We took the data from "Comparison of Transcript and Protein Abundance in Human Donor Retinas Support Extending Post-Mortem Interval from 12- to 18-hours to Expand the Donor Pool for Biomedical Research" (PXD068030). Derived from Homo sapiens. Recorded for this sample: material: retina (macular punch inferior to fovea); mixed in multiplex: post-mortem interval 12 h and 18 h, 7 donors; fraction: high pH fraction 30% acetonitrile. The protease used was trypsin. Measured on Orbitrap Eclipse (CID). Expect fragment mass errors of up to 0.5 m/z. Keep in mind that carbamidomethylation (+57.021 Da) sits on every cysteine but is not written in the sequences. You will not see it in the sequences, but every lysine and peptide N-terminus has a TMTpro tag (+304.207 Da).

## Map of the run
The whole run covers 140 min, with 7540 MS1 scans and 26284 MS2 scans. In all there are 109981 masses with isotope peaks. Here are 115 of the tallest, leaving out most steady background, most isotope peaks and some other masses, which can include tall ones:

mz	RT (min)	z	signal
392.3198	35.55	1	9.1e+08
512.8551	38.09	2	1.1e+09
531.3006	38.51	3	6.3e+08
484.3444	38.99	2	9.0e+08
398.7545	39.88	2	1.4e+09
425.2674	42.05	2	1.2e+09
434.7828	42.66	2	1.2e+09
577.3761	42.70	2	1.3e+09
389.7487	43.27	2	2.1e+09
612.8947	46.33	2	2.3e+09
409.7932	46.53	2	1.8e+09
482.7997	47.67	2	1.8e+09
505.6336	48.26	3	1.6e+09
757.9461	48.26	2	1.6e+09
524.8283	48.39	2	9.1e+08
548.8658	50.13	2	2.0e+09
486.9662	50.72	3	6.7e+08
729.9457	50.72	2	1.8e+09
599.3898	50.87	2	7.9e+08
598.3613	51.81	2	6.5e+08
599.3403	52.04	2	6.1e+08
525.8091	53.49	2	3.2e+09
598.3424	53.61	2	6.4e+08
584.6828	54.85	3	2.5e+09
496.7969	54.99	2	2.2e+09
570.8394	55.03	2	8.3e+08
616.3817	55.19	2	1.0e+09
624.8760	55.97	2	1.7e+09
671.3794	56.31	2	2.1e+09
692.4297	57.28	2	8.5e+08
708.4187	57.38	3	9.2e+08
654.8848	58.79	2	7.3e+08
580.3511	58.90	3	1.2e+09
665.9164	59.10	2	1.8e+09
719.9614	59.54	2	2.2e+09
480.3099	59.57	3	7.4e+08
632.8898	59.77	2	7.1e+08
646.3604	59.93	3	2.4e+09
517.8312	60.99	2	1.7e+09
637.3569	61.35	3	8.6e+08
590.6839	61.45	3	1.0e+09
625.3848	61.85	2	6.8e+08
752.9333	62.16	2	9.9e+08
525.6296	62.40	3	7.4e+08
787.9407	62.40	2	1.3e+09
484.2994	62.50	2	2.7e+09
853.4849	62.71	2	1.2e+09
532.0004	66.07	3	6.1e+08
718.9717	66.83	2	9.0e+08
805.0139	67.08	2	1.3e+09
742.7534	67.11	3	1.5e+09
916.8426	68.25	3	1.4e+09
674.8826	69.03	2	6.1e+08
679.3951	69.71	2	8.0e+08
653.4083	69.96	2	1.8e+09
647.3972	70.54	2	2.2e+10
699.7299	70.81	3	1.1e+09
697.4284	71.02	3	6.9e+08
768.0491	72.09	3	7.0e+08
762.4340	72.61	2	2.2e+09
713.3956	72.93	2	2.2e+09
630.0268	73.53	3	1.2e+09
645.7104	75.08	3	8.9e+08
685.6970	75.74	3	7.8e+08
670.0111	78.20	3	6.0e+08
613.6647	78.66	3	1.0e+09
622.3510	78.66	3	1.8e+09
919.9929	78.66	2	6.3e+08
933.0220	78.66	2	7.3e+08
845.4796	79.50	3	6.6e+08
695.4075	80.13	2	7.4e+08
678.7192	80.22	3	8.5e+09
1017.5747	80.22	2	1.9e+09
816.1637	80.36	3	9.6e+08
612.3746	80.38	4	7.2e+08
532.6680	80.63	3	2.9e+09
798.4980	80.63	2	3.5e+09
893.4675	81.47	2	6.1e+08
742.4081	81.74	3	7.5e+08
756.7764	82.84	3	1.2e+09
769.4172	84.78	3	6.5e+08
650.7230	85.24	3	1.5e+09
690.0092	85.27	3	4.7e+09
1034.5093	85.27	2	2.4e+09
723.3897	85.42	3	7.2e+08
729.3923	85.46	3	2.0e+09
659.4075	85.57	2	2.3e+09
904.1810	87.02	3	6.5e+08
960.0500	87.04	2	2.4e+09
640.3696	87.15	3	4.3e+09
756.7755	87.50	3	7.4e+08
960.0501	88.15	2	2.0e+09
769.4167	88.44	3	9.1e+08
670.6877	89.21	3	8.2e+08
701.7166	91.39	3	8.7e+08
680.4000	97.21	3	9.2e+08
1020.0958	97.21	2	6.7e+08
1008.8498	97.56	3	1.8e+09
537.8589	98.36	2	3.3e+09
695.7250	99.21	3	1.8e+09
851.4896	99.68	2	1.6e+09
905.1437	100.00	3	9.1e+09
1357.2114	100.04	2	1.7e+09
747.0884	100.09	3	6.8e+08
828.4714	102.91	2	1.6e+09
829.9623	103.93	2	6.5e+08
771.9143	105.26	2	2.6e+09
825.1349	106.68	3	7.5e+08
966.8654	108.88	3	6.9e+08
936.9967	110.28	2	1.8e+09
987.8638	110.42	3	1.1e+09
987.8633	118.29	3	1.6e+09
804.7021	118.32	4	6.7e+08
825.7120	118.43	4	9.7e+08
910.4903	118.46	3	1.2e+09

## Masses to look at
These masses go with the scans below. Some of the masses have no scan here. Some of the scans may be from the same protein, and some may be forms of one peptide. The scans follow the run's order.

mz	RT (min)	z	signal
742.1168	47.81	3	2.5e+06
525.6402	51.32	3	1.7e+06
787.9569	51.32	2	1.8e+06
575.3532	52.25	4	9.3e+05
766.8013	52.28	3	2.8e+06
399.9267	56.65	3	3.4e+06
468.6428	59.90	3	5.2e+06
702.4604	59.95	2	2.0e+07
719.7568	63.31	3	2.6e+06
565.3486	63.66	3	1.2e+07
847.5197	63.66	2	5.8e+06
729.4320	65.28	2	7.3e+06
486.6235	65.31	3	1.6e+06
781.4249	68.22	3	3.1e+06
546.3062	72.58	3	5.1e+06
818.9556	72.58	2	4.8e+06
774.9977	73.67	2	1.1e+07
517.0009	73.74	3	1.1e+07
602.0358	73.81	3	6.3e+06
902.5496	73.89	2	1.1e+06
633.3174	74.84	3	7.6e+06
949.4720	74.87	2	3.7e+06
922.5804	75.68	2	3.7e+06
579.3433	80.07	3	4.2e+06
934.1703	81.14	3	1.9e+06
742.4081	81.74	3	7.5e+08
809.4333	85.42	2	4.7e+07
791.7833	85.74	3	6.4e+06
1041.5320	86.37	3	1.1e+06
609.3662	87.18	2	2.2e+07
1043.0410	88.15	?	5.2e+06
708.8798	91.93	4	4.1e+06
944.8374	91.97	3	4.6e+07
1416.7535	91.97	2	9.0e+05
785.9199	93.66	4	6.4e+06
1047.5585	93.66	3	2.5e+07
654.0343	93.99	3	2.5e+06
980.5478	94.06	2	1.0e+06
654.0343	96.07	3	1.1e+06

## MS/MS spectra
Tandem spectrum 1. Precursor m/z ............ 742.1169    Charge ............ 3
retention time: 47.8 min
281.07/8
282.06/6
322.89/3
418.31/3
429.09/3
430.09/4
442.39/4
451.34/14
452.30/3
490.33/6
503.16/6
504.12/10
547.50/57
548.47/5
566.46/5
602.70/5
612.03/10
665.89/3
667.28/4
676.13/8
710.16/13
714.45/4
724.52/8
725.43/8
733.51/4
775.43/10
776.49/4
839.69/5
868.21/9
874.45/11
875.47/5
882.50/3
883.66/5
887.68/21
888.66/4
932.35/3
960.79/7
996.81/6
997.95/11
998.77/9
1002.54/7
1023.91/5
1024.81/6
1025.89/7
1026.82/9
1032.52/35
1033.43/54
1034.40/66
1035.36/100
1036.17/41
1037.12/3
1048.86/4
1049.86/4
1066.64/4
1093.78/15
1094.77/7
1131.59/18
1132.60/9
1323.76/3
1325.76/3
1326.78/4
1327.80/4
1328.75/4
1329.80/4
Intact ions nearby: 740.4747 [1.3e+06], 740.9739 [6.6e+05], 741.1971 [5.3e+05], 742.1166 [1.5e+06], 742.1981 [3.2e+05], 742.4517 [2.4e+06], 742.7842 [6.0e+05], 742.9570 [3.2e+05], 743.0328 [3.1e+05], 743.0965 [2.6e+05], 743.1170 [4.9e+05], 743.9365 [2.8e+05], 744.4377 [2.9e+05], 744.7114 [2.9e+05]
Fragment ions:
* 451.34 = y1 +K
* 883.66 = y2 +K
* 442.39 = y2^2
* 996.81 = y3 +L
* 1093.78 = y4 +P
* 612.03 = y5^2 +E
* 676.13 = y6^2 +Q
* 839.69 = y9^2 +PMV
* 868.21 = y10^2 +G
* 490.33 = b2 +GQ
* 775.43 = b5 +GPM
* 874.45 = b6 +V
* 1002.54 = b7 +Q
* 1131.59 = b8 +E
* 566.46 = b8^2
* 887.68 = b11^2 +PLK
* 1323.76 = b10-H2O
* 547.50 = y4^2 or b3
* 452.30 = y1 13C
* 776.49 = b5 13C
* 875.47 = b6 13C
* 1094.77 = y4 13C
* 1132.60 = b8 13C
Proposed peptide: GQGPMVQEPLKK (very strong)
From: Microtubule-associated protein 6 (MAP6, Q96JE9)

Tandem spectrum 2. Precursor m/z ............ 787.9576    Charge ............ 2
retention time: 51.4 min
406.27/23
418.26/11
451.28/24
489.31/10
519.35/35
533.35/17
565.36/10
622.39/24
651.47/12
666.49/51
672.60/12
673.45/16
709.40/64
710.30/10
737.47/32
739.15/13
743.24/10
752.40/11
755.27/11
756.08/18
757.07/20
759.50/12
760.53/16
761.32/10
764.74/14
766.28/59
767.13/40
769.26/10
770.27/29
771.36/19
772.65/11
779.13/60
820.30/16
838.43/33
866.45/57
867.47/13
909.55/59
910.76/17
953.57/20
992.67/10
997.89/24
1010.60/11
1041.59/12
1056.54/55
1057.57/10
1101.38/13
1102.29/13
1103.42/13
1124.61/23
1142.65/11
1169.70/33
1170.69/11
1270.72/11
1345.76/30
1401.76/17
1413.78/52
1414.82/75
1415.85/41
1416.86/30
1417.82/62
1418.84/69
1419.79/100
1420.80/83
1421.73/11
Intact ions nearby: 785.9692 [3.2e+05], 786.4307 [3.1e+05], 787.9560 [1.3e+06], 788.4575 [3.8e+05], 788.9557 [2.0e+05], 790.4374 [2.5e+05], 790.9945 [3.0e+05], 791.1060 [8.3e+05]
Fragment ions:
* 451.28 = y1 +K
* 565.36 = y2 +N
* 622.39 = y3 +G
* 709.40 = y4 +S
* 838.43 = y5 +E
* 909.55 = y6 +A
* 1056.54 = y7 +F
* 1169.70 = y8 +L
* 406.27 = b1 +T
* 519.35 = b2 +L
* 666.49 = b3 +F
* 737.47 = b4 +A
* 866.45 = b5 +E
* 953.57 = b6 +S
* 1010.60 = b7 +G
* 1124.61 = b8 +N
* 779.13 = p-H2O^2
* 710.30 = y4 13C
* 867.47 = b5 13C
* 1057.57 = y7 13C
* 1170.69 = y8 13C
Proposed peptide: TLFAESGNK (very strong)
From: Acylglycerol kinase, mitochondrial (AGK, Q53H12)

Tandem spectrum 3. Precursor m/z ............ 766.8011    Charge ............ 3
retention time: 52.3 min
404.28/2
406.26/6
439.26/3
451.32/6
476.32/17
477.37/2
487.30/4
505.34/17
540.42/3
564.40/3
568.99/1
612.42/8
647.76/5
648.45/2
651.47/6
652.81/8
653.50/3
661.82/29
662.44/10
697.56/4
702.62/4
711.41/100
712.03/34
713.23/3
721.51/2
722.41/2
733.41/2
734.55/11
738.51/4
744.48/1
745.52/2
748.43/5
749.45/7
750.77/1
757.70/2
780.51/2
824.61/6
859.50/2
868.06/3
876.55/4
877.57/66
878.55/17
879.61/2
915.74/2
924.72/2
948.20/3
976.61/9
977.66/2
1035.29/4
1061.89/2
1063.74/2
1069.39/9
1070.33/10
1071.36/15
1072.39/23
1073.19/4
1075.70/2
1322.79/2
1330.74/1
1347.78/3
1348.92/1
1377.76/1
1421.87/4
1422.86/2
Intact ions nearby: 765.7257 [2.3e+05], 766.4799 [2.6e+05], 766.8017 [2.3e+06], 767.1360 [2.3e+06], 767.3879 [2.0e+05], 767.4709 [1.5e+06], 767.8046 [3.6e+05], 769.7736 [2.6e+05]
Fragment ions:
* 451.32 = y1 +K
* 564.40 = y2 +L
* 651.47 = y3 +S
* 780.51 = y4 +E
* 877.57 = y5 +P
* 439.26 = y5^2
* 976.61 = y6 +V
* 1075.70 = y7 +V
* 1347.78 = y10 +QGS
* 948.20 = y12^2 +KD
* 404.28 = b1 +V
* 476.32 = b3^2 +KD
* 540.42 = b4^2 +Q
* 612.42 = b6^2 +GS
* 1322.79 = b7 +V
* 661.82 = b7^2
* 1421.87 = b8 +V
* 711.41 = b8^2
* 824.61 = b10^2 +PE
* 868.06 = b11^2 +S
* 924.72 = b12^2 +L
* 702.62 = b8-H2O^2
* 915.74 = b12-H2O^2
* 878.55 = y5 13C
* 977.66 = y6 13C
* 1348.92 = y10 13C
* 1422.86 = b8 13C
Proposed peptide: VKDQGSVVPESLK (very strong)
From: Microtubule-associated protein 6 (MAP6, Q96JE9)

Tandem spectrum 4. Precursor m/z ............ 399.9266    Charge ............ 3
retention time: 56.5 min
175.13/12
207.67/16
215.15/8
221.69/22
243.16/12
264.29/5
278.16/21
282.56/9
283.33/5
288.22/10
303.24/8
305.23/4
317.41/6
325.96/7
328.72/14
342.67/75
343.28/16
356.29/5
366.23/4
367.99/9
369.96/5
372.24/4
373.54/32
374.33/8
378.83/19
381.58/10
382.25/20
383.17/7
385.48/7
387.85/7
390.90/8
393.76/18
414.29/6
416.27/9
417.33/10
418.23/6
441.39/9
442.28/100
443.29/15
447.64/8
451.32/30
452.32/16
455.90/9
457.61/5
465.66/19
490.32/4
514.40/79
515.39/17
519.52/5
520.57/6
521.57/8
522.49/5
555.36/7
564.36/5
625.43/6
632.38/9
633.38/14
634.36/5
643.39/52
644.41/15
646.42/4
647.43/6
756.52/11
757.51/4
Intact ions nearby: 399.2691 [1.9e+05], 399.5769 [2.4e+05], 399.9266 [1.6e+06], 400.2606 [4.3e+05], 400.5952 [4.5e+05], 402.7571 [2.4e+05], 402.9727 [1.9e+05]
Fragment ions:
* 175.13 = y1 +R
* 288.22 = y2 +L
* 514.40 = y4 +LL
* 643.39 = y5 +E
* 756.52 = y6 +L
* 378.83 = y6^2
* 442.28 = b1 +H
* 221.69 = b1^2
* 555.36 = b2 +L
* 278.16 = b2^2
* 342.67 = b3^2 +E
* 455.90 = b5^2 +LL
* 625.43 = y5-H2O
* 414.29 = a1
* 443.29 = b1 13C
* 515.39 = y4 13C
* 644.41 = y5 13C
* 757.51 = y6 13C
Proposed peptide: HLELLLR (strong)
From: NLR family member X1 (NLRX1, Q86UT6) (or a close relative)

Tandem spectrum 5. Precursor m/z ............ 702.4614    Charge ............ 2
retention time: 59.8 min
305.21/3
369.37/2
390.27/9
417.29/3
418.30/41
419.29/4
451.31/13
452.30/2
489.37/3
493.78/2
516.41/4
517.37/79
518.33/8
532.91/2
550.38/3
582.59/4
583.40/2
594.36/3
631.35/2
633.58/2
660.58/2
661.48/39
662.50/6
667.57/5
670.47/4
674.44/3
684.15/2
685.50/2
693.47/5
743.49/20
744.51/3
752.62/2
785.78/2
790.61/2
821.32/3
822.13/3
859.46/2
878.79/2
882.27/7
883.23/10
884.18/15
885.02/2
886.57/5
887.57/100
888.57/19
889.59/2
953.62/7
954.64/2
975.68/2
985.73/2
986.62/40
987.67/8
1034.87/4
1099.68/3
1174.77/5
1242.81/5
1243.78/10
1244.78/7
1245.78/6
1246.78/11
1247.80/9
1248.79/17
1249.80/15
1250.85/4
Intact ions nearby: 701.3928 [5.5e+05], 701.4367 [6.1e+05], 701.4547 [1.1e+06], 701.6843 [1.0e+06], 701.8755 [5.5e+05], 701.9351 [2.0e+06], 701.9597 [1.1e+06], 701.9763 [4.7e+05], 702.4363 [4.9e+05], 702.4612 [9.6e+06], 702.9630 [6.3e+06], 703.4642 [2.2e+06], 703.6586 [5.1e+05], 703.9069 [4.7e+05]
Fragment ions:
* 451.31 = y1 +K
* 661.48 = y3 +PL
* 790.61 = y4 +E
* 887.57 = y5 +P
* 986.62 = y6 +V
* 493.78 = y6^2
* 418.30 = b1 +I
* 517.37 = b2 +V
* 743.49 = b4 +PE
* 953.62 = b6 +PL
* 390.27 = a1
* 489.37 = a2
* 693.47 = p-H2O^2
* 419.29 = b1 13C
* 452.30 = y1 13C
* 518.33 = b2 13C
* 662.50 = y3 13C
* 744.51 = b4 13C
* 888.57 = y5 13C
* 954.64 = b6 13C
* 987.67 = y6 13C
Proposed peptide: IVPEPLK (strong)
From: Microtubule-associated protein 6 (MAP6, Q96JE9)

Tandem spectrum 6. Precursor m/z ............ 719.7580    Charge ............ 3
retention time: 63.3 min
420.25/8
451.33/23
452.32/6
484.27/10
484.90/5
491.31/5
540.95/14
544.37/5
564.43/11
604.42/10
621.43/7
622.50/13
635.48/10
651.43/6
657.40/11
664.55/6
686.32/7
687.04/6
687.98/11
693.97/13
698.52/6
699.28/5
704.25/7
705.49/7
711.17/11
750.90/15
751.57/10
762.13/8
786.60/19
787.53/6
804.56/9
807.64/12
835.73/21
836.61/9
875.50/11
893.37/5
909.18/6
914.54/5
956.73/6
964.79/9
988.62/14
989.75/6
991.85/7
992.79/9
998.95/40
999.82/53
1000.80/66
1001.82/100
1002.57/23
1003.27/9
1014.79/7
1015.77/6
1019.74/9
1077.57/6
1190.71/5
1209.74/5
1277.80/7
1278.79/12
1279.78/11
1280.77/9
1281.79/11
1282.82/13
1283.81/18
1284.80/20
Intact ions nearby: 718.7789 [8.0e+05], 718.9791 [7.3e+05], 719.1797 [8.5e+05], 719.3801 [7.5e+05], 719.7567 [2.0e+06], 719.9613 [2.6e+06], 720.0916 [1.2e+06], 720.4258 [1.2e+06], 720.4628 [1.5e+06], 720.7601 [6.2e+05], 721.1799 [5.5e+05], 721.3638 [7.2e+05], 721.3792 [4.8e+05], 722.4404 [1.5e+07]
Fragment ions:
* 544.37 = y5
* 657.40 = y6 +L
* 786.60 = y7 +E
* 914.54 = y8 +Q
* 1077.57 = y9 +Y
* 1190.71 = y10 +L
* 711.17 = y12^2 +TE
* 484.27 = b3^2 +KTE
* 540.95 = b4^2 +L
* 622.50 = b5^2 +Y
* 686.32 = b6^2 +Q
* 750.90 = b7^2 +E
* 807.64 = b8^2 +L
* 956.73 = b11^2 +GLQ
* 651.43 = y11-H2O^2
* 787.53 = y7 13C
Proposed peptide: KTELYQELGLQAR (very strong)
From: Magnesium transporter MRS2 homolog, mitochondrial (MRS2, Q9HD23)

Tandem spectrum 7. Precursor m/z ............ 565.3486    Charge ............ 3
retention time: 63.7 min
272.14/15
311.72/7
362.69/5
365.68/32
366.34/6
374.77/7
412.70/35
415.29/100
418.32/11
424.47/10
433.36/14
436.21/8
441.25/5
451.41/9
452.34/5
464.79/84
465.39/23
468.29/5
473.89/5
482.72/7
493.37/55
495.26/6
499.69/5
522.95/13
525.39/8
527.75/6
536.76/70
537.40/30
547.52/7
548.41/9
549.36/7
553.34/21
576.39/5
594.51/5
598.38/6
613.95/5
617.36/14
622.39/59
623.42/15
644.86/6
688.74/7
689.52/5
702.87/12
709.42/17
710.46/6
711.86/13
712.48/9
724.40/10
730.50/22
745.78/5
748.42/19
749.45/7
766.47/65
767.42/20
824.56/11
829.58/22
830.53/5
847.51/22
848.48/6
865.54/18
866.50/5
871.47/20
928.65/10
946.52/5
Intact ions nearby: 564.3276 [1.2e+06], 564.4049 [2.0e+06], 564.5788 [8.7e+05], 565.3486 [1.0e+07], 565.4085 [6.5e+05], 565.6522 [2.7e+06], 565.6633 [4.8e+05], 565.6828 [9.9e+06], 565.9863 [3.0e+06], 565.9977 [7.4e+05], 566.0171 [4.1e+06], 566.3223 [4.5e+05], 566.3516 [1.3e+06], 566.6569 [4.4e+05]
Fragment ions:
* 272.14 = y2 +PR
* 468.29 = y4 +PV
* 525.39 = y5 +G
* 622.39 = y6 +P
* 311.72 = y6^2
* 709.42 = y7 +S
* 766.47 = y8 +G
* 865.54 = y9 +V
* 433.36 = y9^2
* 482.72 = y10^2 +V
* 617.36 = b3 +AQL
* 730.50 = b4 +L
* 829.58 = b5 +V
* 415.29 = b5^2
* 928.65 = b6 +V
* 464.79 = b6^2
* 493.37 = b7^2 +G
* 536.76 = b8^2 +S
* 613.95 = b10^2 +PG
* 711.86 = b12^2 +PV
* 748.42 = y8-H2O
* 374.77 = y8-H2O^2
* 847.51 = y9-H2O
* 946.52 = y10-H2O
* 576.39 = b9-H2O^2
* 623.42 = y6 13C
* 710.46 = y7 13C
* 767.42 = y8 13C
* 830.53 = b5 13C
* 866.50 = y9 13C
Proposed peptide: AQLLVVGSPGPVPR (very strong)
From: Neural cell adhesion molecule L1 (L1CAM, P32004)

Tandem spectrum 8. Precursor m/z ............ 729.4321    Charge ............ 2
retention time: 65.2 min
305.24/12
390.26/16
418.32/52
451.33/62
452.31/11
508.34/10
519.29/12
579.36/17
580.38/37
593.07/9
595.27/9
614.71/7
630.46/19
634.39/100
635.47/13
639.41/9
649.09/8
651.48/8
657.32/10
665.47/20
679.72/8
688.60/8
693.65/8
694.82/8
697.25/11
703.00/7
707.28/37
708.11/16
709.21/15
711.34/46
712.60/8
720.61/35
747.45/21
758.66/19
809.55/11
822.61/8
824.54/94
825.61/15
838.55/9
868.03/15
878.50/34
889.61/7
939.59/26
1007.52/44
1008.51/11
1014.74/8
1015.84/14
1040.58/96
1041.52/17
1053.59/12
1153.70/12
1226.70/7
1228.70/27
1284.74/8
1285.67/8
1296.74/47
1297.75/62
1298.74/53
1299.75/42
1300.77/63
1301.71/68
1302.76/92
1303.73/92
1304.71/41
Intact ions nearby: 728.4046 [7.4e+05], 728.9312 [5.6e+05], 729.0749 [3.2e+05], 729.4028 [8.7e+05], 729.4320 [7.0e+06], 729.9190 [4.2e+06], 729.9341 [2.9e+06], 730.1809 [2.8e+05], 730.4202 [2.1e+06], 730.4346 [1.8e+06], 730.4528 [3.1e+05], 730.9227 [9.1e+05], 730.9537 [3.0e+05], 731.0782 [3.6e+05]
Fragment ions:
* 451.33 = y1 +K
* 580.38 = y2 +E
* 711.34 = y3 +M
* 824.54 = y4 +L
* 939.59 = y5 +D
* 1040.58 = y6 +T
* 418.32 = b1 +I
* 519.29 = b2 +T
* 634.39 = b3 +D
* 747.45 = b4 +L
* 878.50 = b5 +M
* 1007.52 = b6 +E
* 390.26 = a1
* 720.61 = p-H2O^2
* 452.31 = y1 13C
* 635.47 = b3 13C
* 825.61 = y4 13C
* 1008.51 = b6 13C
* 1041.52 = y6 13C
Proposed peptide: ITDLMEK (strong); else LSEIMEK (very weak)
The fragments do not clearly separate these candidates.
From: Myeloid cell nuclear differentiation antigen (MNDA, P41218)

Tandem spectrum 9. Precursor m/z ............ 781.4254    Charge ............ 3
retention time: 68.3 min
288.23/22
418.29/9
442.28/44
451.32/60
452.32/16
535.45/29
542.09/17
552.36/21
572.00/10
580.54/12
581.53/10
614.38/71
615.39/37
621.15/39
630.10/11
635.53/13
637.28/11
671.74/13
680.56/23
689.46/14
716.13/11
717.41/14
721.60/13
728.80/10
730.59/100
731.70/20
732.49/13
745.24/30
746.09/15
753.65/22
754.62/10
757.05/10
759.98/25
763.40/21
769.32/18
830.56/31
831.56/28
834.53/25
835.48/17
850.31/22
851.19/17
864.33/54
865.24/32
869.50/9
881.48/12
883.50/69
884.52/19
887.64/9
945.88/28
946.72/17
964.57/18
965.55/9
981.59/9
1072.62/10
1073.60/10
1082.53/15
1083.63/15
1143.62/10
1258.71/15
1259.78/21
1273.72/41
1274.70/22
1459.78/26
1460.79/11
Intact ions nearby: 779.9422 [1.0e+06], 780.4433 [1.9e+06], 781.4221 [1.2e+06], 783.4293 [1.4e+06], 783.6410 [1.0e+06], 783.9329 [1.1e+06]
Fragment ions:
* 451.32 = y1 +K
* 614.38 = y2 +Y
* 834.53 = y4 +GY
* 981.59 = y5 +M(ox)
* 1082.53 = y6 +T
* 717.41 = b4
* 830.56 = b5 +I
* 887.64 = b6 +G
* 1259.78 = b10
* 864.33 = b14^2
* 945.88 = b15^2 +Y
* 572.00 = b9-H2O^2
* 689.46 = a4
* 869.50 = y13^2 or b6-H2O
* 452.32 = y1 13C
* 615.39 = y2 13C
* 835.48 = y4 13C
Proposed peptide: GEILIGGQ(deam)SVTM(ox)GYYK as its M+1 isotope (strong)
From: Fatty acid CoA ligase Acsl3 (ACSL3, O95573)

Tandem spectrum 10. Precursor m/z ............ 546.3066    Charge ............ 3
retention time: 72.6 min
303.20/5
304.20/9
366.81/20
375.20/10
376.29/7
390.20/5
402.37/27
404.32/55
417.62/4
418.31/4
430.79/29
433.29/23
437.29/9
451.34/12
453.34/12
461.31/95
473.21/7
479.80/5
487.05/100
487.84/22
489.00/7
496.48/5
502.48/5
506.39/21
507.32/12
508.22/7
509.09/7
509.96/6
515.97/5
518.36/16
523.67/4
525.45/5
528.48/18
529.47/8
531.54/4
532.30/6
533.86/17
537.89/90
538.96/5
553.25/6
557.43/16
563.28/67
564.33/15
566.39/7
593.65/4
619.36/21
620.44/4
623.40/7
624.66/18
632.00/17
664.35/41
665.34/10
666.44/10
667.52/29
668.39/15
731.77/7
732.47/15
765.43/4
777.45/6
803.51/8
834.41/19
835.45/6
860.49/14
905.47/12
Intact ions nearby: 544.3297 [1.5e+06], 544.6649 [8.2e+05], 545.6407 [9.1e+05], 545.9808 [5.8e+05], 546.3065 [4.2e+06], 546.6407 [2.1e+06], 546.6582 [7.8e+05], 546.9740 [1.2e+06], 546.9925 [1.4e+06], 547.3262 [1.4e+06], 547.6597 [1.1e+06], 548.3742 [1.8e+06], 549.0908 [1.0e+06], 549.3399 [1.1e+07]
Fragment ions:
* 304.20 = y2 +ER
* 375.20 = y3 +A
* 563.28 = y5 +GM
* 664.35 = y6 +T
* 777.45 = y7 +I
* 834.41 = y8 +G
* 905.47 = y9 +A
* 453.34 = y9^2
* 619.36 = b3 +SNI
* 732.47 = b4 +I
* 803.51 = b5 +A
* 860.49 = b6 +G
* 430.79 = b6^2
* 487.05 = b7^2 +I
* 537.89 = b8^2 +T
* 632.00 = b10^2 +GM
* 667.52 = b11^2 +A
* 506.39 = b2 or y4
* 557.43 = b9-H2O^2 or y11-H2O^2
* 564.33 = y5 13C
* 620.44 = b3 13C
* 665.34 = y6 13C
* 835.45 = y8 13C
Proposed peptide: SNIIAGITGMAER (very strong)
From: Fatty acid CoA ligase Acsl3 (ACSL3, O95573)

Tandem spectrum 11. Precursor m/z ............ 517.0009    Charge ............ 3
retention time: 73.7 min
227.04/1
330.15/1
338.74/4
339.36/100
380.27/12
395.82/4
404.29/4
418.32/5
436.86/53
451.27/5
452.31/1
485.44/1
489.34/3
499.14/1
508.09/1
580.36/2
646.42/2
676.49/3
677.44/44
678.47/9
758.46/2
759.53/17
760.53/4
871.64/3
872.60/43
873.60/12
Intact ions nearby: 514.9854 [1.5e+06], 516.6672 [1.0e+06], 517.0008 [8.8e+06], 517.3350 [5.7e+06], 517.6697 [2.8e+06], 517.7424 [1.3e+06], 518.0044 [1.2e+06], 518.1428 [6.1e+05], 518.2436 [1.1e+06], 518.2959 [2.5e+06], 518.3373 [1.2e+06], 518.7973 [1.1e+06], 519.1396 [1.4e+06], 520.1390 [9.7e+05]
Fragment ions:
* 451.27 = y1 +K
* 580.36 = y2 +E
* 677.44 = y3 +P
* 339.36 = y3^2
* 395.82 = y4^2 +L
* 404.29 = b1 +V
* 646.42 = b3 +IE
* 759.53 = b4 +L
* 380.27 = b4^2
* 872.60 = b5 +L
* 436.86 = b5^2
* 489.34 = a2
* 452.31 = y1 13C
* 678.47 = y3 13C
* 760.53 = b4 13C
* 873.60 = b5 13C
Proposed peptide: VIELLPEK (very strong)
From: Rab3 GTPase-activating protein non-catalytic subunit (RAB3GAP2, Q9H2M9)

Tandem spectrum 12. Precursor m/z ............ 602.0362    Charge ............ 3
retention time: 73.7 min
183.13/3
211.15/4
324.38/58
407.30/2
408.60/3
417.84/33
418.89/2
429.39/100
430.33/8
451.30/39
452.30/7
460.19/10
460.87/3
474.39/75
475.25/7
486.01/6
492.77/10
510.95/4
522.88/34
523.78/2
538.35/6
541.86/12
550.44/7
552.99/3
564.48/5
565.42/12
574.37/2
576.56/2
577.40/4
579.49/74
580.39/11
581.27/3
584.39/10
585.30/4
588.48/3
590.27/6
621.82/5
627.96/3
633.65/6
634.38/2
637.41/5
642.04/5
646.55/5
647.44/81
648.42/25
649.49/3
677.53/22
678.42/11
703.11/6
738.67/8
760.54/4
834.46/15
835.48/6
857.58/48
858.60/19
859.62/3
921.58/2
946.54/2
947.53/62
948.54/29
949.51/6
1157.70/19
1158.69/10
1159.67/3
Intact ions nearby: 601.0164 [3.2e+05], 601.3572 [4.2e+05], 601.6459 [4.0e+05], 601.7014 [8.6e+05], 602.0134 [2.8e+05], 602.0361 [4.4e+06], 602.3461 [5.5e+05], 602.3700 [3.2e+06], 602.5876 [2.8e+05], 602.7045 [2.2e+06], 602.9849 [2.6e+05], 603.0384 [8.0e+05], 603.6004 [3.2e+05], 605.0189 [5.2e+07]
Fragment ions:
* 451.30 = y1 +K
* 550.44 = y2 +V
* 647.44 = y3 +P
* 324.38 = y3^2
* 760.54 = y4 +L
* 857.58 = y5 +P
* 429.39 = y5^2
* 486.01 = y6^2 +I
* 590.27 = b3 +DLG
* 834.46 = b5 +PM(ox)
* 417.84 = b5^2
* 947.53 = b6 +I
* 474.39 = b6^2
* 522.88 = b7^2 +P
* 1157.70 = b8 +L
* 579.49 = b8^2
* 677.53 = b10^2 +PV
* 452.30 = y1 13C
* 648.42 = y3 13C
* 835.48 = b5 13C
* 858.60 = y5 13C
* 948.54 = b6 13C
* 1158.69 = b8 13C
Proposed peptide: DLGPM(ox)IPLPVK (very strong)
From: Microtubule-associated protein 6 (MAP6, Q96JE9)

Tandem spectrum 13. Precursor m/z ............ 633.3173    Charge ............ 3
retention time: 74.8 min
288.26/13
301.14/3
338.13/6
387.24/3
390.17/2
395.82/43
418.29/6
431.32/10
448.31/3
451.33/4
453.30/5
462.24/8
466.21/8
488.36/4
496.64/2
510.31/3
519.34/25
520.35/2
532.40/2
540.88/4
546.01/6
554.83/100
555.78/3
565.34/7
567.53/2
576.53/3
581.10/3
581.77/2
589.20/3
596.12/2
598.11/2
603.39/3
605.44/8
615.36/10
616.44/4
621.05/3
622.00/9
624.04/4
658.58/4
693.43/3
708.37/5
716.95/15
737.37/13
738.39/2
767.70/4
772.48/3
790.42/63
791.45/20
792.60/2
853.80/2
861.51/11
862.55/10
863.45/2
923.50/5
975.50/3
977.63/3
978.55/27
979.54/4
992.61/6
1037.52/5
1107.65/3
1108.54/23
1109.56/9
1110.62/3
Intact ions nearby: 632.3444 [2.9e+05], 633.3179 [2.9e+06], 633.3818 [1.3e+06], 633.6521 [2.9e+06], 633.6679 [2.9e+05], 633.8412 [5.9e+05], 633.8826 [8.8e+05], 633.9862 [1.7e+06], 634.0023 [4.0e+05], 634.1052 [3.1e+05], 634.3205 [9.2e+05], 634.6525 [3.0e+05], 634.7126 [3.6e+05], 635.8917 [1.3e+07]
Fragment ions:
* 338.13 = y2 +YR
* 466.21 = y3 +Q
* 565.34 = y4 +V
* 693.43 = y5 +Q
* 790.42 = y6 +P
* 395.82 = y6^2
* 861.51 = y7 +A
* 431.32 = y7^2
* 975.50 = y8 +N
* 488.36 = y8^2
* 737.37 = b3 +WMD
* 923.50 = b4 +W
* 1037.52 = b5 +N
* 519.34 = b5^2
* 1108.54 = b6 +A
* 554.83 = b6^2
* 603.39 = b7^2 +P
* 716.95 = b9^2 +QV
* 738.39 = b3 13C
* 791.45 = y6 13C
* 1109.56 = b6 13C
Proposed peptide: WMDWNAPQVQYR (very strong)
From: Neural cell adhesion molecule L1 (L1CAM, P32004)

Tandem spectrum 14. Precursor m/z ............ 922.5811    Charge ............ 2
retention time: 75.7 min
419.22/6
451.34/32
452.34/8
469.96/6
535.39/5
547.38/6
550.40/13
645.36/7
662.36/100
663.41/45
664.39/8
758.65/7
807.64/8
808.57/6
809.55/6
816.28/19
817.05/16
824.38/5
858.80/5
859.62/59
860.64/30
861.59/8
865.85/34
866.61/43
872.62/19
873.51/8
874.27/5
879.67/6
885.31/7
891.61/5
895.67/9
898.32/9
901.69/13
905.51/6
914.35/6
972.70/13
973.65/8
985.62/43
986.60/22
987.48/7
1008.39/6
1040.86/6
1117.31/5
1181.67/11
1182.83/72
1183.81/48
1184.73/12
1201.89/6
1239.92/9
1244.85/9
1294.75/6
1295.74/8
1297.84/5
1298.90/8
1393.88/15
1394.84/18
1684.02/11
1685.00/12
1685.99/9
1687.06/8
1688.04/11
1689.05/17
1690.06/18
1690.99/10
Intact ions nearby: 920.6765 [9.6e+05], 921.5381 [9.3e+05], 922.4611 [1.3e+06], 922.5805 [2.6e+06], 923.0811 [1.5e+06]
Fragment ions:
* 451.34 = y1 +K
* 550.40 = y2 +V
* 859.62 = y5 +PVL
* 972.70 = y6 +L
* 1182.83 = y8 +PI
* 1297.84 = y9 +D
* 419.22 = b1 +N
* 547.38 = b2 +Q
* 662.36 = b3 +D
* 872.62 = b5 +PI
* 985.62 = b6 +L
* 1181.67 = b8 +PV
* 1294.75 = b9 +L
* 1393.88 = b10 +V
* 645.36 = b3-NH3
* 452.34 = y1 13C
* 860.64 = y5 13C
* 873.51 = b5 13C
* 973.65 = y6 13C
* 986.60 = b6 13C
* 1183.81 = y8 13C
Proposed peptide: NQDPILPVLVK (very strong)
From: Microtubule-associated protein 6 (MAP6, Q96JE9)

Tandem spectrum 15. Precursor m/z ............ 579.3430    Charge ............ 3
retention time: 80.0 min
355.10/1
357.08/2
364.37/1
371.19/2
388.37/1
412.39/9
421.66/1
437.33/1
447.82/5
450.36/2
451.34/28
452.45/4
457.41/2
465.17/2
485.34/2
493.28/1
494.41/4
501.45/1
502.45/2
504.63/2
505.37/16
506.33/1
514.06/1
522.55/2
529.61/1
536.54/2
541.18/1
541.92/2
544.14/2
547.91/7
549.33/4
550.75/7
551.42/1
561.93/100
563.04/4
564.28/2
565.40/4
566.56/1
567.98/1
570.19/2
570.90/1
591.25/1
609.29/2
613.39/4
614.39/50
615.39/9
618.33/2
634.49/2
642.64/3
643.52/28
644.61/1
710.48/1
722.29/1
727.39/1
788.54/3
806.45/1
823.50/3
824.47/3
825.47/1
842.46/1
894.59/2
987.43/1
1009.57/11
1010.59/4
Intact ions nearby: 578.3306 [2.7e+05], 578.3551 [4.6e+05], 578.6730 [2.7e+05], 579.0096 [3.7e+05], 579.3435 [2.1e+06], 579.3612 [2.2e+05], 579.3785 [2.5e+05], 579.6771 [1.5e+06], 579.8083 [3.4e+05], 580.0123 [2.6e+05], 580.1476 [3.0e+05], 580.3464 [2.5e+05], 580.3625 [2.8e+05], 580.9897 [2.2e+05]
Fragment ions:
* 451.34 = y1 +K
* 614.39 = y2 +Y
* 457.41 = y5^2 +ADI
* 823.50 = b4
* 412.39 = b4^2
* 447.82 = b5^2 +A
* 1009.57 = b6 +D
* 561.93 = b7^2 +I
* 643.52 = b8^2 +Y
* 824.47 = y4-H2O
* 452.45 = y1 13C
* 615.39 = y2 13C
* 825.47 = y4-H2O 13C
* 1010.59 = b6 13C
Proposed peptide: YELIADIYK (very strong)
From: Dedicator of cytokinesis protein 9 (DOCK9, Q9BZ29)

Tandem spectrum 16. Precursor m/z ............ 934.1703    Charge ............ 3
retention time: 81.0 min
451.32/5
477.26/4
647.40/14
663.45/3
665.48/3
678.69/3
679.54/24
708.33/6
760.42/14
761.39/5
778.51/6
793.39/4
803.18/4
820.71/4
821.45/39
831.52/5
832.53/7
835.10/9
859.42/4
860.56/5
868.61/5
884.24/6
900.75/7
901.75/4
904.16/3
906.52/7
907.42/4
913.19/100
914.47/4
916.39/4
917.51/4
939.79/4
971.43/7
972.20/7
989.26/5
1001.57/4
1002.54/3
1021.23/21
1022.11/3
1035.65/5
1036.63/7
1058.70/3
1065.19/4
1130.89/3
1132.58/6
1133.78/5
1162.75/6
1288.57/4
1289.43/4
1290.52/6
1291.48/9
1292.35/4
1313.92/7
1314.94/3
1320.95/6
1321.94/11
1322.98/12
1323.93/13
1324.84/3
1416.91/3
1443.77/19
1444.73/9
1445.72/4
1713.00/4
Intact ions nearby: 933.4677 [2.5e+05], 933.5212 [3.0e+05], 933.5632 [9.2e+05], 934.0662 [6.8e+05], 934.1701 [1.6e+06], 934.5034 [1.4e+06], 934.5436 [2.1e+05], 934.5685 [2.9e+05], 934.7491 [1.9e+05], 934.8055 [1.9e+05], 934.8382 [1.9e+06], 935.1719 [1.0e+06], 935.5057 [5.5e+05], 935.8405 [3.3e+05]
Fragment ions:
* 663.45 = y5
* 760.42 = y6 +P
* 859.42 = y7 +V
* 1001.57 = y9 +AA
* 1132.58 = y10 +M
* 1443.77 = y13 +PTL
* 1162.75 = y18^2
* 477.26 = b2 +GD
* 679.54 = b7^2
* 778.51 = b9^2 +PT
* 835.10 = b10^2 +L
* 900.75 = b11^2 +M
* 1021.23 = b14^2 +AAV
* 1313.92 = b19^2
* 647.40 = b4-H2O
* 761.39 = y6 13C
* 1444.73 = y13 13C
Proposed peptide: GDTSM(ox)LKPTLMAAVPEIMDR (very strong)
From: Fatty acid CoA ligase Acsl3 (ACSL3, O95573)

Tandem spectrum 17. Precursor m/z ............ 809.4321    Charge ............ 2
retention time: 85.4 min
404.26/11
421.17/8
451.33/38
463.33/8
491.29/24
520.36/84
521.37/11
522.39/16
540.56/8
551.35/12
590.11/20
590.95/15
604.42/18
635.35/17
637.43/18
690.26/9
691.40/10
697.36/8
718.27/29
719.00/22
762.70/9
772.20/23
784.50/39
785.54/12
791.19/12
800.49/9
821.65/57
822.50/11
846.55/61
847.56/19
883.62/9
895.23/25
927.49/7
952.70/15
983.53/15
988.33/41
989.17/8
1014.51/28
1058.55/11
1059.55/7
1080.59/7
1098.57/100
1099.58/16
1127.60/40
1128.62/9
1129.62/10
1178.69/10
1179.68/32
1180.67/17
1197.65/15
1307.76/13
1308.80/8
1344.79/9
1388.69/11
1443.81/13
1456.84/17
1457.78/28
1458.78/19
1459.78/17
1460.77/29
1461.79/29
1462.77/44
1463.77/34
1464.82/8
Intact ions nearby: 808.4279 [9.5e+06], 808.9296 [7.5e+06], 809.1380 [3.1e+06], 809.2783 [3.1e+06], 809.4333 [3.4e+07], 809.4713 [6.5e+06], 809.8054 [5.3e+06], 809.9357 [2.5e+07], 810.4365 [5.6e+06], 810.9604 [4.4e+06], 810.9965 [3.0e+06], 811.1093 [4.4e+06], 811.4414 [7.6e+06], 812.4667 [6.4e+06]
Fragment ions:
* 421.17 = y3 +FVR
* 520.36 = y4 +V
* 635.35 = y5 +D
* 927.49 = y7 +YE
* 1014.51 = y8 +S
* 1127.60 = y9 +L
* 491.29 = b1 +W
* 604.42 = b2 +L
* 691.40 = b3 +S
* 983.53 = b5 +YE
* 1098.57 = b6 +D
* 1197.65 = b7 +V
* 1344.79 = b8 +F
* 1443.81 = b9 +V
* 404.26 = y3-NH3
* 1080.59 = b6-H2O
* 1179.68 = b7-H2O
* 463.33 = a1
* 800.49 = p-H2O^2
* 521.37 = y4 13C
* 1099.58 = b6 13C
* 1128.62 = y9 13C
* 1180.67 = b7-H2O 13C
Proposed peptide: WLSYEDVFVR (very strong)
From: Fatty acid CoA ligase Acsl3 (ACSL3, O95573)

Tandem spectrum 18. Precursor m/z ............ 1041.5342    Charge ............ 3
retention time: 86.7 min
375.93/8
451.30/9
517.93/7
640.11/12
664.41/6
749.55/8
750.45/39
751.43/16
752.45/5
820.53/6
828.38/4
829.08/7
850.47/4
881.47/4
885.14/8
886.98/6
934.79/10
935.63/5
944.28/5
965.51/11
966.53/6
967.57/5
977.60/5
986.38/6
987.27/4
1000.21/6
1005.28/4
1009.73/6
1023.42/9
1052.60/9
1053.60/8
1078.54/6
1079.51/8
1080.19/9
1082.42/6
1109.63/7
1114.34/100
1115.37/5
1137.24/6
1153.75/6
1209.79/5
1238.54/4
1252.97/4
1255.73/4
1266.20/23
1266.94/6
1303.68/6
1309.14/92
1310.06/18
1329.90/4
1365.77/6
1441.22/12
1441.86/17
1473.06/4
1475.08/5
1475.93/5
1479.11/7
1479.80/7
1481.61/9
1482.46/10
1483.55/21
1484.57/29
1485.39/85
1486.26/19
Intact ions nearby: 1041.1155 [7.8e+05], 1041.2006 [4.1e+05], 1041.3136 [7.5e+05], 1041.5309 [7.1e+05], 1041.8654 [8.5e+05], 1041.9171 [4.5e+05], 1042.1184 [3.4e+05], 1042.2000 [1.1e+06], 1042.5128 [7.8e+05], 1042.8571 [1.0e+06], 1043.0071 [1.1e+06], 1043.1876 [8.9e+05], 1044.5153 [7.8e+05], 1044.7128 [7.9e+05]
Fragment ions:
* 820.53 = y4
* 517.93 = y6^2 +DV
* 640.11 = y8^2 +ED
* 1365.77 = y9 +S
* 944.28 = y13^2
* 1023.42 = y15^2 +GT
* 1079.51 = y16^2 +L
* 1137.24 = y17^2 +D
* 1329.90 = y20^2 +QAW
* 664.41 = b3 +CQA
* 850.47 = b4 +W
* 965.51 = b5 +D
* 1078.54 = b6 +L
* 749.55 = b10^2
* 1479.80 = b10-H2O
* 966.53 = b5 13C
Proposed peptide: CQAWDLGTNFFLSEDDVVNKR (strong)
From: Ubiquitin-like modifier-activating enzyme 6 (UBA6, A0AVT1)

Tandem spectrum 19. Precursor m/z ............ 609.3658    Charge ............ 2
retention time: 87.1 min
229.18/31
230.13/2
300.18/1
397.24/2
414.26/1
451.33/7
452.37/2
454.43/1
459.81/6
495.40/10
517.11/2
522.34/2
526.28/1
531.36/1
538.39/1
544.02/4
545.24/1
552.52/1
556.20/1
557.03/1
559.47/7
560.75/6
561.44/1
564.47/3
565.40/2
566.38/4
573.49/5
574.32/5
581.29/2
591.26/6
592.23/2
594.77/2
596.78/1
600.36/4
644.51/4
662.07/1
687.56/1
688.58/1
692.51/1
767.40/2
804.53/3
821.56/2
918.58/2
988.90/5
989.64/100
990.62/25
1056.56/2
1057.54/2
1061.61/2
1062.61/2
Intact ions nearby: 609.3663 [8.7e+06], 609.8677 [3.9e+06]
Fragment ions:
* 229.18 = y2 +PL
* 644.51 = b3 +LLL
* 804.53 = b4 +C
* 918.58 = b6 +GG
* 989.64 = b7 +A
* 600.36 = p-H2O^2
* 990.62 = b7 13C
Proposed peptide: LLLCGGAPL (very strong)
From: Fatty acid CoA ligase Acsl3 (ACSL3, O95573)

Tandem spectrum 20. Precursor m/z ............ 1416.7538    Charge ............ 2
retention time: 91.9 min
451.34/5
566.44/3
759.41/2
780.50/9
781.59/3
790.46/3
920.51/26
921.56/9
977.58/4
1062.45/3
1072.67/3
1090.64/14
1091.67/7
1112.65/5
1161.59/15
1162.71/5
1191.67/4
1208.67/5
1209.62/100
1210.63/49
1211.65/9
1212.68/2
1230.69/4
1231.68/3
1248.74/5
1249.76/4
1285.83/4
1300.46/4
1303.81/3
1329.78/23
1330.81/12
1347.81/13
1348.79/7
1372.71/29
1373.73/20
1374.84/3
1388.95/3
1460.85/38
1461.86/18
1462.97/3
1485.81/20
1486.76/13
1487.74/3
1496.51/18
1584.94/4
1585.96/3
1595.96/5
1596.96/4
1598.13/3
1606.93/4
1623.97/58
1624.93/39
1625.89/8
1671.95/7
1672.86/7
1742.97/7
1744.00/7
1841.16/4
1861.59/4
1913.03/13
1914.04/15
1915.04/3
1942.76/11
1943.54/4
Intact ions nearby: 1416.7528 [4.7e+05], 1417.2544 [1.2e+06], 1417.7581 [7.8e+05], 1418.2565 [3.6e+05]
Fragment ions:
* 451.34 = y1 +K
* 566.44 = y2 +D
* 780.50 = y4 +TL
* 1112.65 = y7 +GCD
* 1209.62 = y8 +P
* 1372.71 = y9 +Y
* 1485.81 = y10 +L
* 1584.94 = y11 +V
* 1671.95 = y12 +S
* 1742.97 = y13 +A
* 1913.03 = y15 +GL
* 920.51 = b6
* 977.58 = b7 +G
* 1090.64 = b8 +L
* 1161.59 = b9 +A
* 1248.74 = b10 +S
* 1347.81 = b11 +V
* 1460.85 = b12 +L
* 1623.97 = b13 +Y
* 1191.67 = y8-H2O
* 1072.67 = b8-H2O
* 1230.69 = b10-H2O
* 1329.78 = b11-H2O
* 1606.93 = b13-NH3
* 1595.96 = a13
* 781.59 = y4 13C
* 921.56 = b6 13C
* 1091.67 = b8 13C
* 1162.71 = b9 13C
* 1210.63 = y8 13C
* 1249.76 = b10 13C
* 1330.81 = b11-H2O 13C
* 1348.79 = b11 13C
* 1373.73 = y9 13C
* 1461.86 = b12 13C
* 1486.76 = y10 13C
* 1585.96 = y11 13C
* 1624.93 = b13 13C
* 1672.86 = y12 13C
* 1744.00 = y13 13C
* 1914.04 = y15 13C
Proposed peptide: SVNSLDGLASVLYPGCDTLDK (very strong)
From: Fatty acid CoA ligase Acsl3 (ACSL3, O95573)

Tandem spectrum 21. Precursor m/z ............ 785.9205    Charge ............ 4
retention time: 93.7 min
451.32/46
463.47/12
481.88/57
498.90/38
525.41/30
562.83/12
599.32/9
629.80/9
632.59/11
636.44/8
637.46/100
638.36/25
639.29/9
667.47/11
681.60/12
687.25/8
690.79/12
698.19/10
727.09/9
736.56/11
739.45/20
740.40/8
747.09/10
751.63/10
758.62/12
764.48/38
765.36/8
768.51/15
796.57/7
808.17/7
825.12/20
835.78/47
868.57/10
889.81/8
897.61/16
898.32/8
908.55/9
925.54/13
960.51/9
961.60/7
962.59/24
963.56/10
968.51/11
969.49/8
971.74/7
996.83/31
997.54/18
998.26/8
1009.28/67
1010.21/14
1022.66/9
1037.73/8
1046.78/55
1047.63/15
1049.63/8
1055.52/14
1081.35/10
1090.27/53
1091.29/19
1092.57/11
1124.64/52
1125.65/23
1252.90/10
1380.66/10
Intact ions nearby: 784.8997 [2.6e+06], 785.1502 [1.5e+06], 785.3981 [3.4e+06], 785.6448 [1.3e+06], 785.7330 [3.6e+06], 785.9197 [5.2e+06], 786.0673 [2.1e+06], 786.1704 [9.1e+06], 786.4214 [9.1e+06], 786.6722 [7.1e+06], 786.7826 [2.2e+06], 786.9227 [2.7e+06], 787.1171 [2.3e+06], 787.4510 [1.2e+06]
Fragment ions:
* 451.32 = y1 +K
* 637.46 = y2 +W
* 736.56 = y3 +V
* 962.59 = y5 +PE
* 481.88 = y5^2
* 1049.63 = y6 +S
* 525.41 = y6^2
* 747.09 = y10^2
* 960.51 = y14^2
* 1009.28 = y15^2 +P
* 739.45 = b4
* 925.54 = b5 +W
* 498.90 = b6^2 +A
* 1124.64 = b7 +Q
* 768.51 = b11^2
* 825.12 = b12^2 +L
* 868.57 = b13^2 +S
* 996.83 = b15^2 +QE
* 1046.78 = b16^2 +V
* 1090.27 = b17^2 +S
* 1252.90 = b20^2 +PEV
* 1037.73 = b16-H2O^2
* 638.36 = y2 13C
* 740.40 = b4 13C
* 963.56 = y5 13C
* 1125.65 = b7 13C
Proposed peptide: LASYWAQPQDALSQEVSPEVWK (very strong)
From: Acylglycerol kinase, mitochondrial (AGK, Q53H12)

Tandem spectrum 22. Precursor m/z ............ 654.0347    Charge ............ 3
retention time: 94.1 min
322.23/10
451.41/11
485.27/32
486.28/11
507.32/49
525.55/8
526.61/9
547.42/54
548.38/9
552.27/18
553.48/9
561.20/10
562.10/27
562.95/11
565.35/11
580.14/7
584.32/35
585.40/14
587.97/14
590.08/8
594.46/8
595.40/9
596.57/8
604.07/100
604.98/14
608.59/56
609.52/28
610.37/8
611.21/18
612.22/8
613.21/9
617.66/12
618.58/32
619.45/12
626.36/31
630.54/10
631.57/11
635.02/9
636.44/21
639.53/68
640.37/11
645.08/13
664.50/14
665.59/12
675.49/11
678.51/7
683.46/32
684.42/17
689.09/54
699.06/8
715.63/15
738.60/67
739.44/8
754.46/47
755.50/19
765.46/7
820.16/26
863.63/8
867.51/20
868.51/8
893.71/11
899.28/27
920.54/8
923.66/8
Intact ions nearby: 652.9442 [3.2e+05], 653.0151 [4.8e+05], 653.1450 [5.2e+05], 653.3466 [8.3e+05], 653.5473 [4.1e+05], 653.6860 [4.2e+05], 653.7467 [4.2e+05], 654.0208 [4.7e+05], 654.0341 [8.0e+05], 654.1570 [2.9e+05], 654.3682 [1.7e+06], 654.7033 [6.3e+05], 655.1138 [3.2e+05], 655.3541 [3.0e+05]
Fragment ions:
* 322.23 = y2 +FR
* 485.27 = y3 +Y
* 584.32 = y4 +V
* 683.46 = y5 +V
* 754.46 = y6 +A
* 867.51 = y7 +I
* 565.35 = b2 +LF
* 664.50 = b3 +V
* 547.42 = b7^2
* 604.07 = b8^2 +I
* 639.53 = b9^2 +A
* 689.09 = b10^2 +V
* 738.60 = b11^2 +V
* 820.16 = b12^2 +Y
* 893.71 = b13^2 +F
* 630.54 = b9-H2O^2
* 636.44 = a3
* 486.28 = y3 13C
* 585.40 = y4 13C
* 684.42 = y5 13C
* 755.50 = y6 13C
* 868.51 = y7 13C
Proposed peptide: LFVDGQEIAVVYFR (very strong)
From: Glutathione synthetase (GSS, P48637)

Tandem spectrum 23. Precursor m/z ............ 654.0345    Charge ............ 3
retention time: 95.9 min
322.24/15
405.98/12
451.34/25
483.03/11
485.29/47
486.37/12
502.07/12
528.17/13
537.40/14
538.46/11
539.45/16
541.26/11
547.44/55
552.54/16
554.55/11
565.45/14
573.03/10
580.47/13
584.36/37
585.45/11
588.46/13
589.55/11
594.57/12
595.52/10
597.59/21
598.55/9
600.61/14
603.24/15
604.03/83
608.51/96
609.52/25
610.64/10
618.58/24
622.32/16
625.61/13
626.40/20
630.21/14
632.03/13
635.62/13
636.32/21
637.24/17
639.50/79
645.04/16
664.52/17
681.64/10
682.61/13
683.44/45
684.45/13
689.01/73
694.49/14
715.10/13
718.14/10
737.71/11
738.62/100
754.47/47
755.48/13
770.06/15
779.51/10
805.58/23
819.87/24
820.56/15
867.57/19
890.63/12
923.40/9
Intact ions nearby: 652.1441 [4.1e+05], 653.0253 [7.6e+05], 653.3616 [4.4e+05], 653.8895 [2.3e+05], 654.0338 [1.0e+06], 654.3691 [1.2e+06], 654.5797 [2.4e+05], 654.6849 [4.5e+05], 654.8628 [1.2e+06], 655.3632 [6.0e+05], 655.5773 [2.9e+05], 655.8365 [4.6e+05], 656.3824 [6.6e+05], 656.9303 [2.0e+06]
The same precursor as scan 22, but 2 min later. Recurring here: scan 22's b10^2, b11^2, y2, y3, y4, y5, y6 and y7.
Fragment ions:
* 322.24 = y2 +FR
* 485.29 = y3 +Y
* 584.36 = y4 +V
* 683.44 = y5 +V
* 754.47 = y6 +A
* 867.57 = y7 +I
* 565.45 = b2 +LF
* 664.52 = b3 +V
* 779.51 = b4 +D
* 604.03 = b8^2
* 639.50 = b9^2 +A
* 689.01 = b10^2 +V
* 738.62 = b11^2 +V
* 537.40 = a2
* 547.44 = b7^2 or b2-H2O
* 486.37 = y3 13C
* 585.45 = y4 13C
* 684.45 = y5 13C
* 755.48 = y6 13C
Proposed peptide: LFVDGQEIAVVYFR (very strong)
From: Glutathione synthetase (GSS, P48637)

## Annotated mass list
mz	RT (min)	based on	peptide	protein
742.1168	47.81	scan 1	GQGPMVQEPLKK	MAP6
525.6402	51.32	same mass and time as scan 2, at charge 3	TLFAESGNK	AGK
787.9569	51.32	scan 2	TLFAESGNK	AGK
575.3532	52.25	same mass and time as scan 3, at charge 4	VKDQGSVVPESLK	MAP6
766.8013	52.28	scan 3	VKDQGSVVPESLK	MAP6
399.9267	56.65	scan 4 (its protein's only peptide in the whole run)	HLELLLR	NLRX1 (or a close relative) (rests on one peptide)
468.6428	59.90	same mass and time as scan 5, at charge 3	IVPEPLK	MAP6
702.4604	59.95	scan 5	IVPEPLK	MAP6
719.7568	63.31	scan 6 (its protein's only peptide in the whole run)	KTELYQELGLQAR	MRS2 (rests on one peptide)
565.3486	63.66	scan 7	AQLLVVGSPGPVPR	L1CAM
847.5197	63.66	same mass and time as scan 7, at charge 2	AQLLVVGSPGPVPR	L1CAM
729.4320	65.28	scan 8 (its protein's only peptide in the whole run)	ITDLMEK	MNDA (rests on one peptide)
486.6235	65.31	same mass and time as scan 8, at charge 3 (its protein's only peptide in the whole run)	ITDLMEK	MNDA (rests on one peptide)
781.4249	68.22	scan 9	GEILIGGQ(deam)SVTM(ox)GYYK as its M+1 isotope	ACSL3
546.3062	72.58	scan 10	SNIIAGITGMAER	ACSL3
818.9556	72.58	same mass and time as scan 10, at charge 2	SNIIAGITGMAER	ACSL3
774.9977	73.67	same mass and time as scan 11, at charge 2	VIELLPEK	RAB3GAP2
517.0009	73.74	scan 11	VIELLPEK	RAB3GAP2
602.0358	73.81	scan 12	DLGPM(ox)IPLPVK	MAP6
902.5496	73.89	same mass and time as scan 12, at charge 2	DLGPM(ox)IPLPVK	MAP6
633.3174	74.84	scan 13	WMDWNAPQVQYR	L1CAM
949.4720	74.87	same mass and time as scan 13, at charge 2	WMDWNAPQVQYR	L1CAM
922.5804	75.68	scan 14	NQDPILPVLVK	MAP6
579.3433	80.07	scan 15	YELIADIYK	DOCK9
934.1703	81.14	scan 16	GDTSM(ox)LKPTLMAAVPEIMDR	ACSL3
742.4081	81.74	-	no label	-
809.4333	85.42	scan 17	WLSYEDVFVR	ACSL3
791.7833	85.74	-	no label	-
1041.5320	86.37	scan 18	CQAWDLGTNFFLSEDDVVNKR	UBA6
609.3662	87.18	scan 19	LLLCGGAPL	ACSL3
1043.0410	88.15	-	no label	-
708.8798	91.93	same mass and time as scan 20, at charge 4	SVNSLDGLASVLYPGCDTLDK	ACSL3
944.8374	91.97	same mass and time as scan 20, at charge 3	SVNSLDGLASVLYPGCDTLDK	ACSL3
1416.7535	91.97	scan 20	SVNSLDGLASVLYPGCDTLDK	ACSL3
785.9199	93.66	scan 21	LASYWAQPQDALSQEVSPEVWK	AGK
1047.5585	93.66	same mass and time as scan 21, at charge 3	LASYWAQPQDALSQEVSPEVWK	AGK
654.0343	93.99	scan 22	LFVDGQEIAVVYFR	GSS
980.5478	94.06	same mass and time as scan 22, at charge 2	LFVDGQEIAVVYFR	GSS
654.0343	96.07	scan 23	LFVDGQEIAVVYFR	GSS

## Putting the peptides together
- Scans 1, 3, 5, 12 and 14: 5 peptides of Microtubule-associated protein 6 (MAP6, Q96JE9). These scans cover residues 473-484, 495-505, 548-560, 715-725 and 741-747 of its 813 residues.
- Scans 2 and 21: 2 peptides of Acylglycerol kinase, mitochondrial (AGK, Q53H12). These scans cover residues 163-171 and 283-304 of its 422 residues.
- Scans 7 and 13: 2 peptides of Neural cell adhesion molecule L1 (L1CAM, P32004). These scans cover residues 604-617 and 740-751 of its 1257 residues.
- Scans 9, 10, 16, 17, 19 and 20: 6 peptides of Fatty acid CoA ligase Acsl3 (ACSL3, O95573). These scans cover residues 70-90, 134-143, 302-314, 370-389, 447-455 and 526-541 of its 720 residues.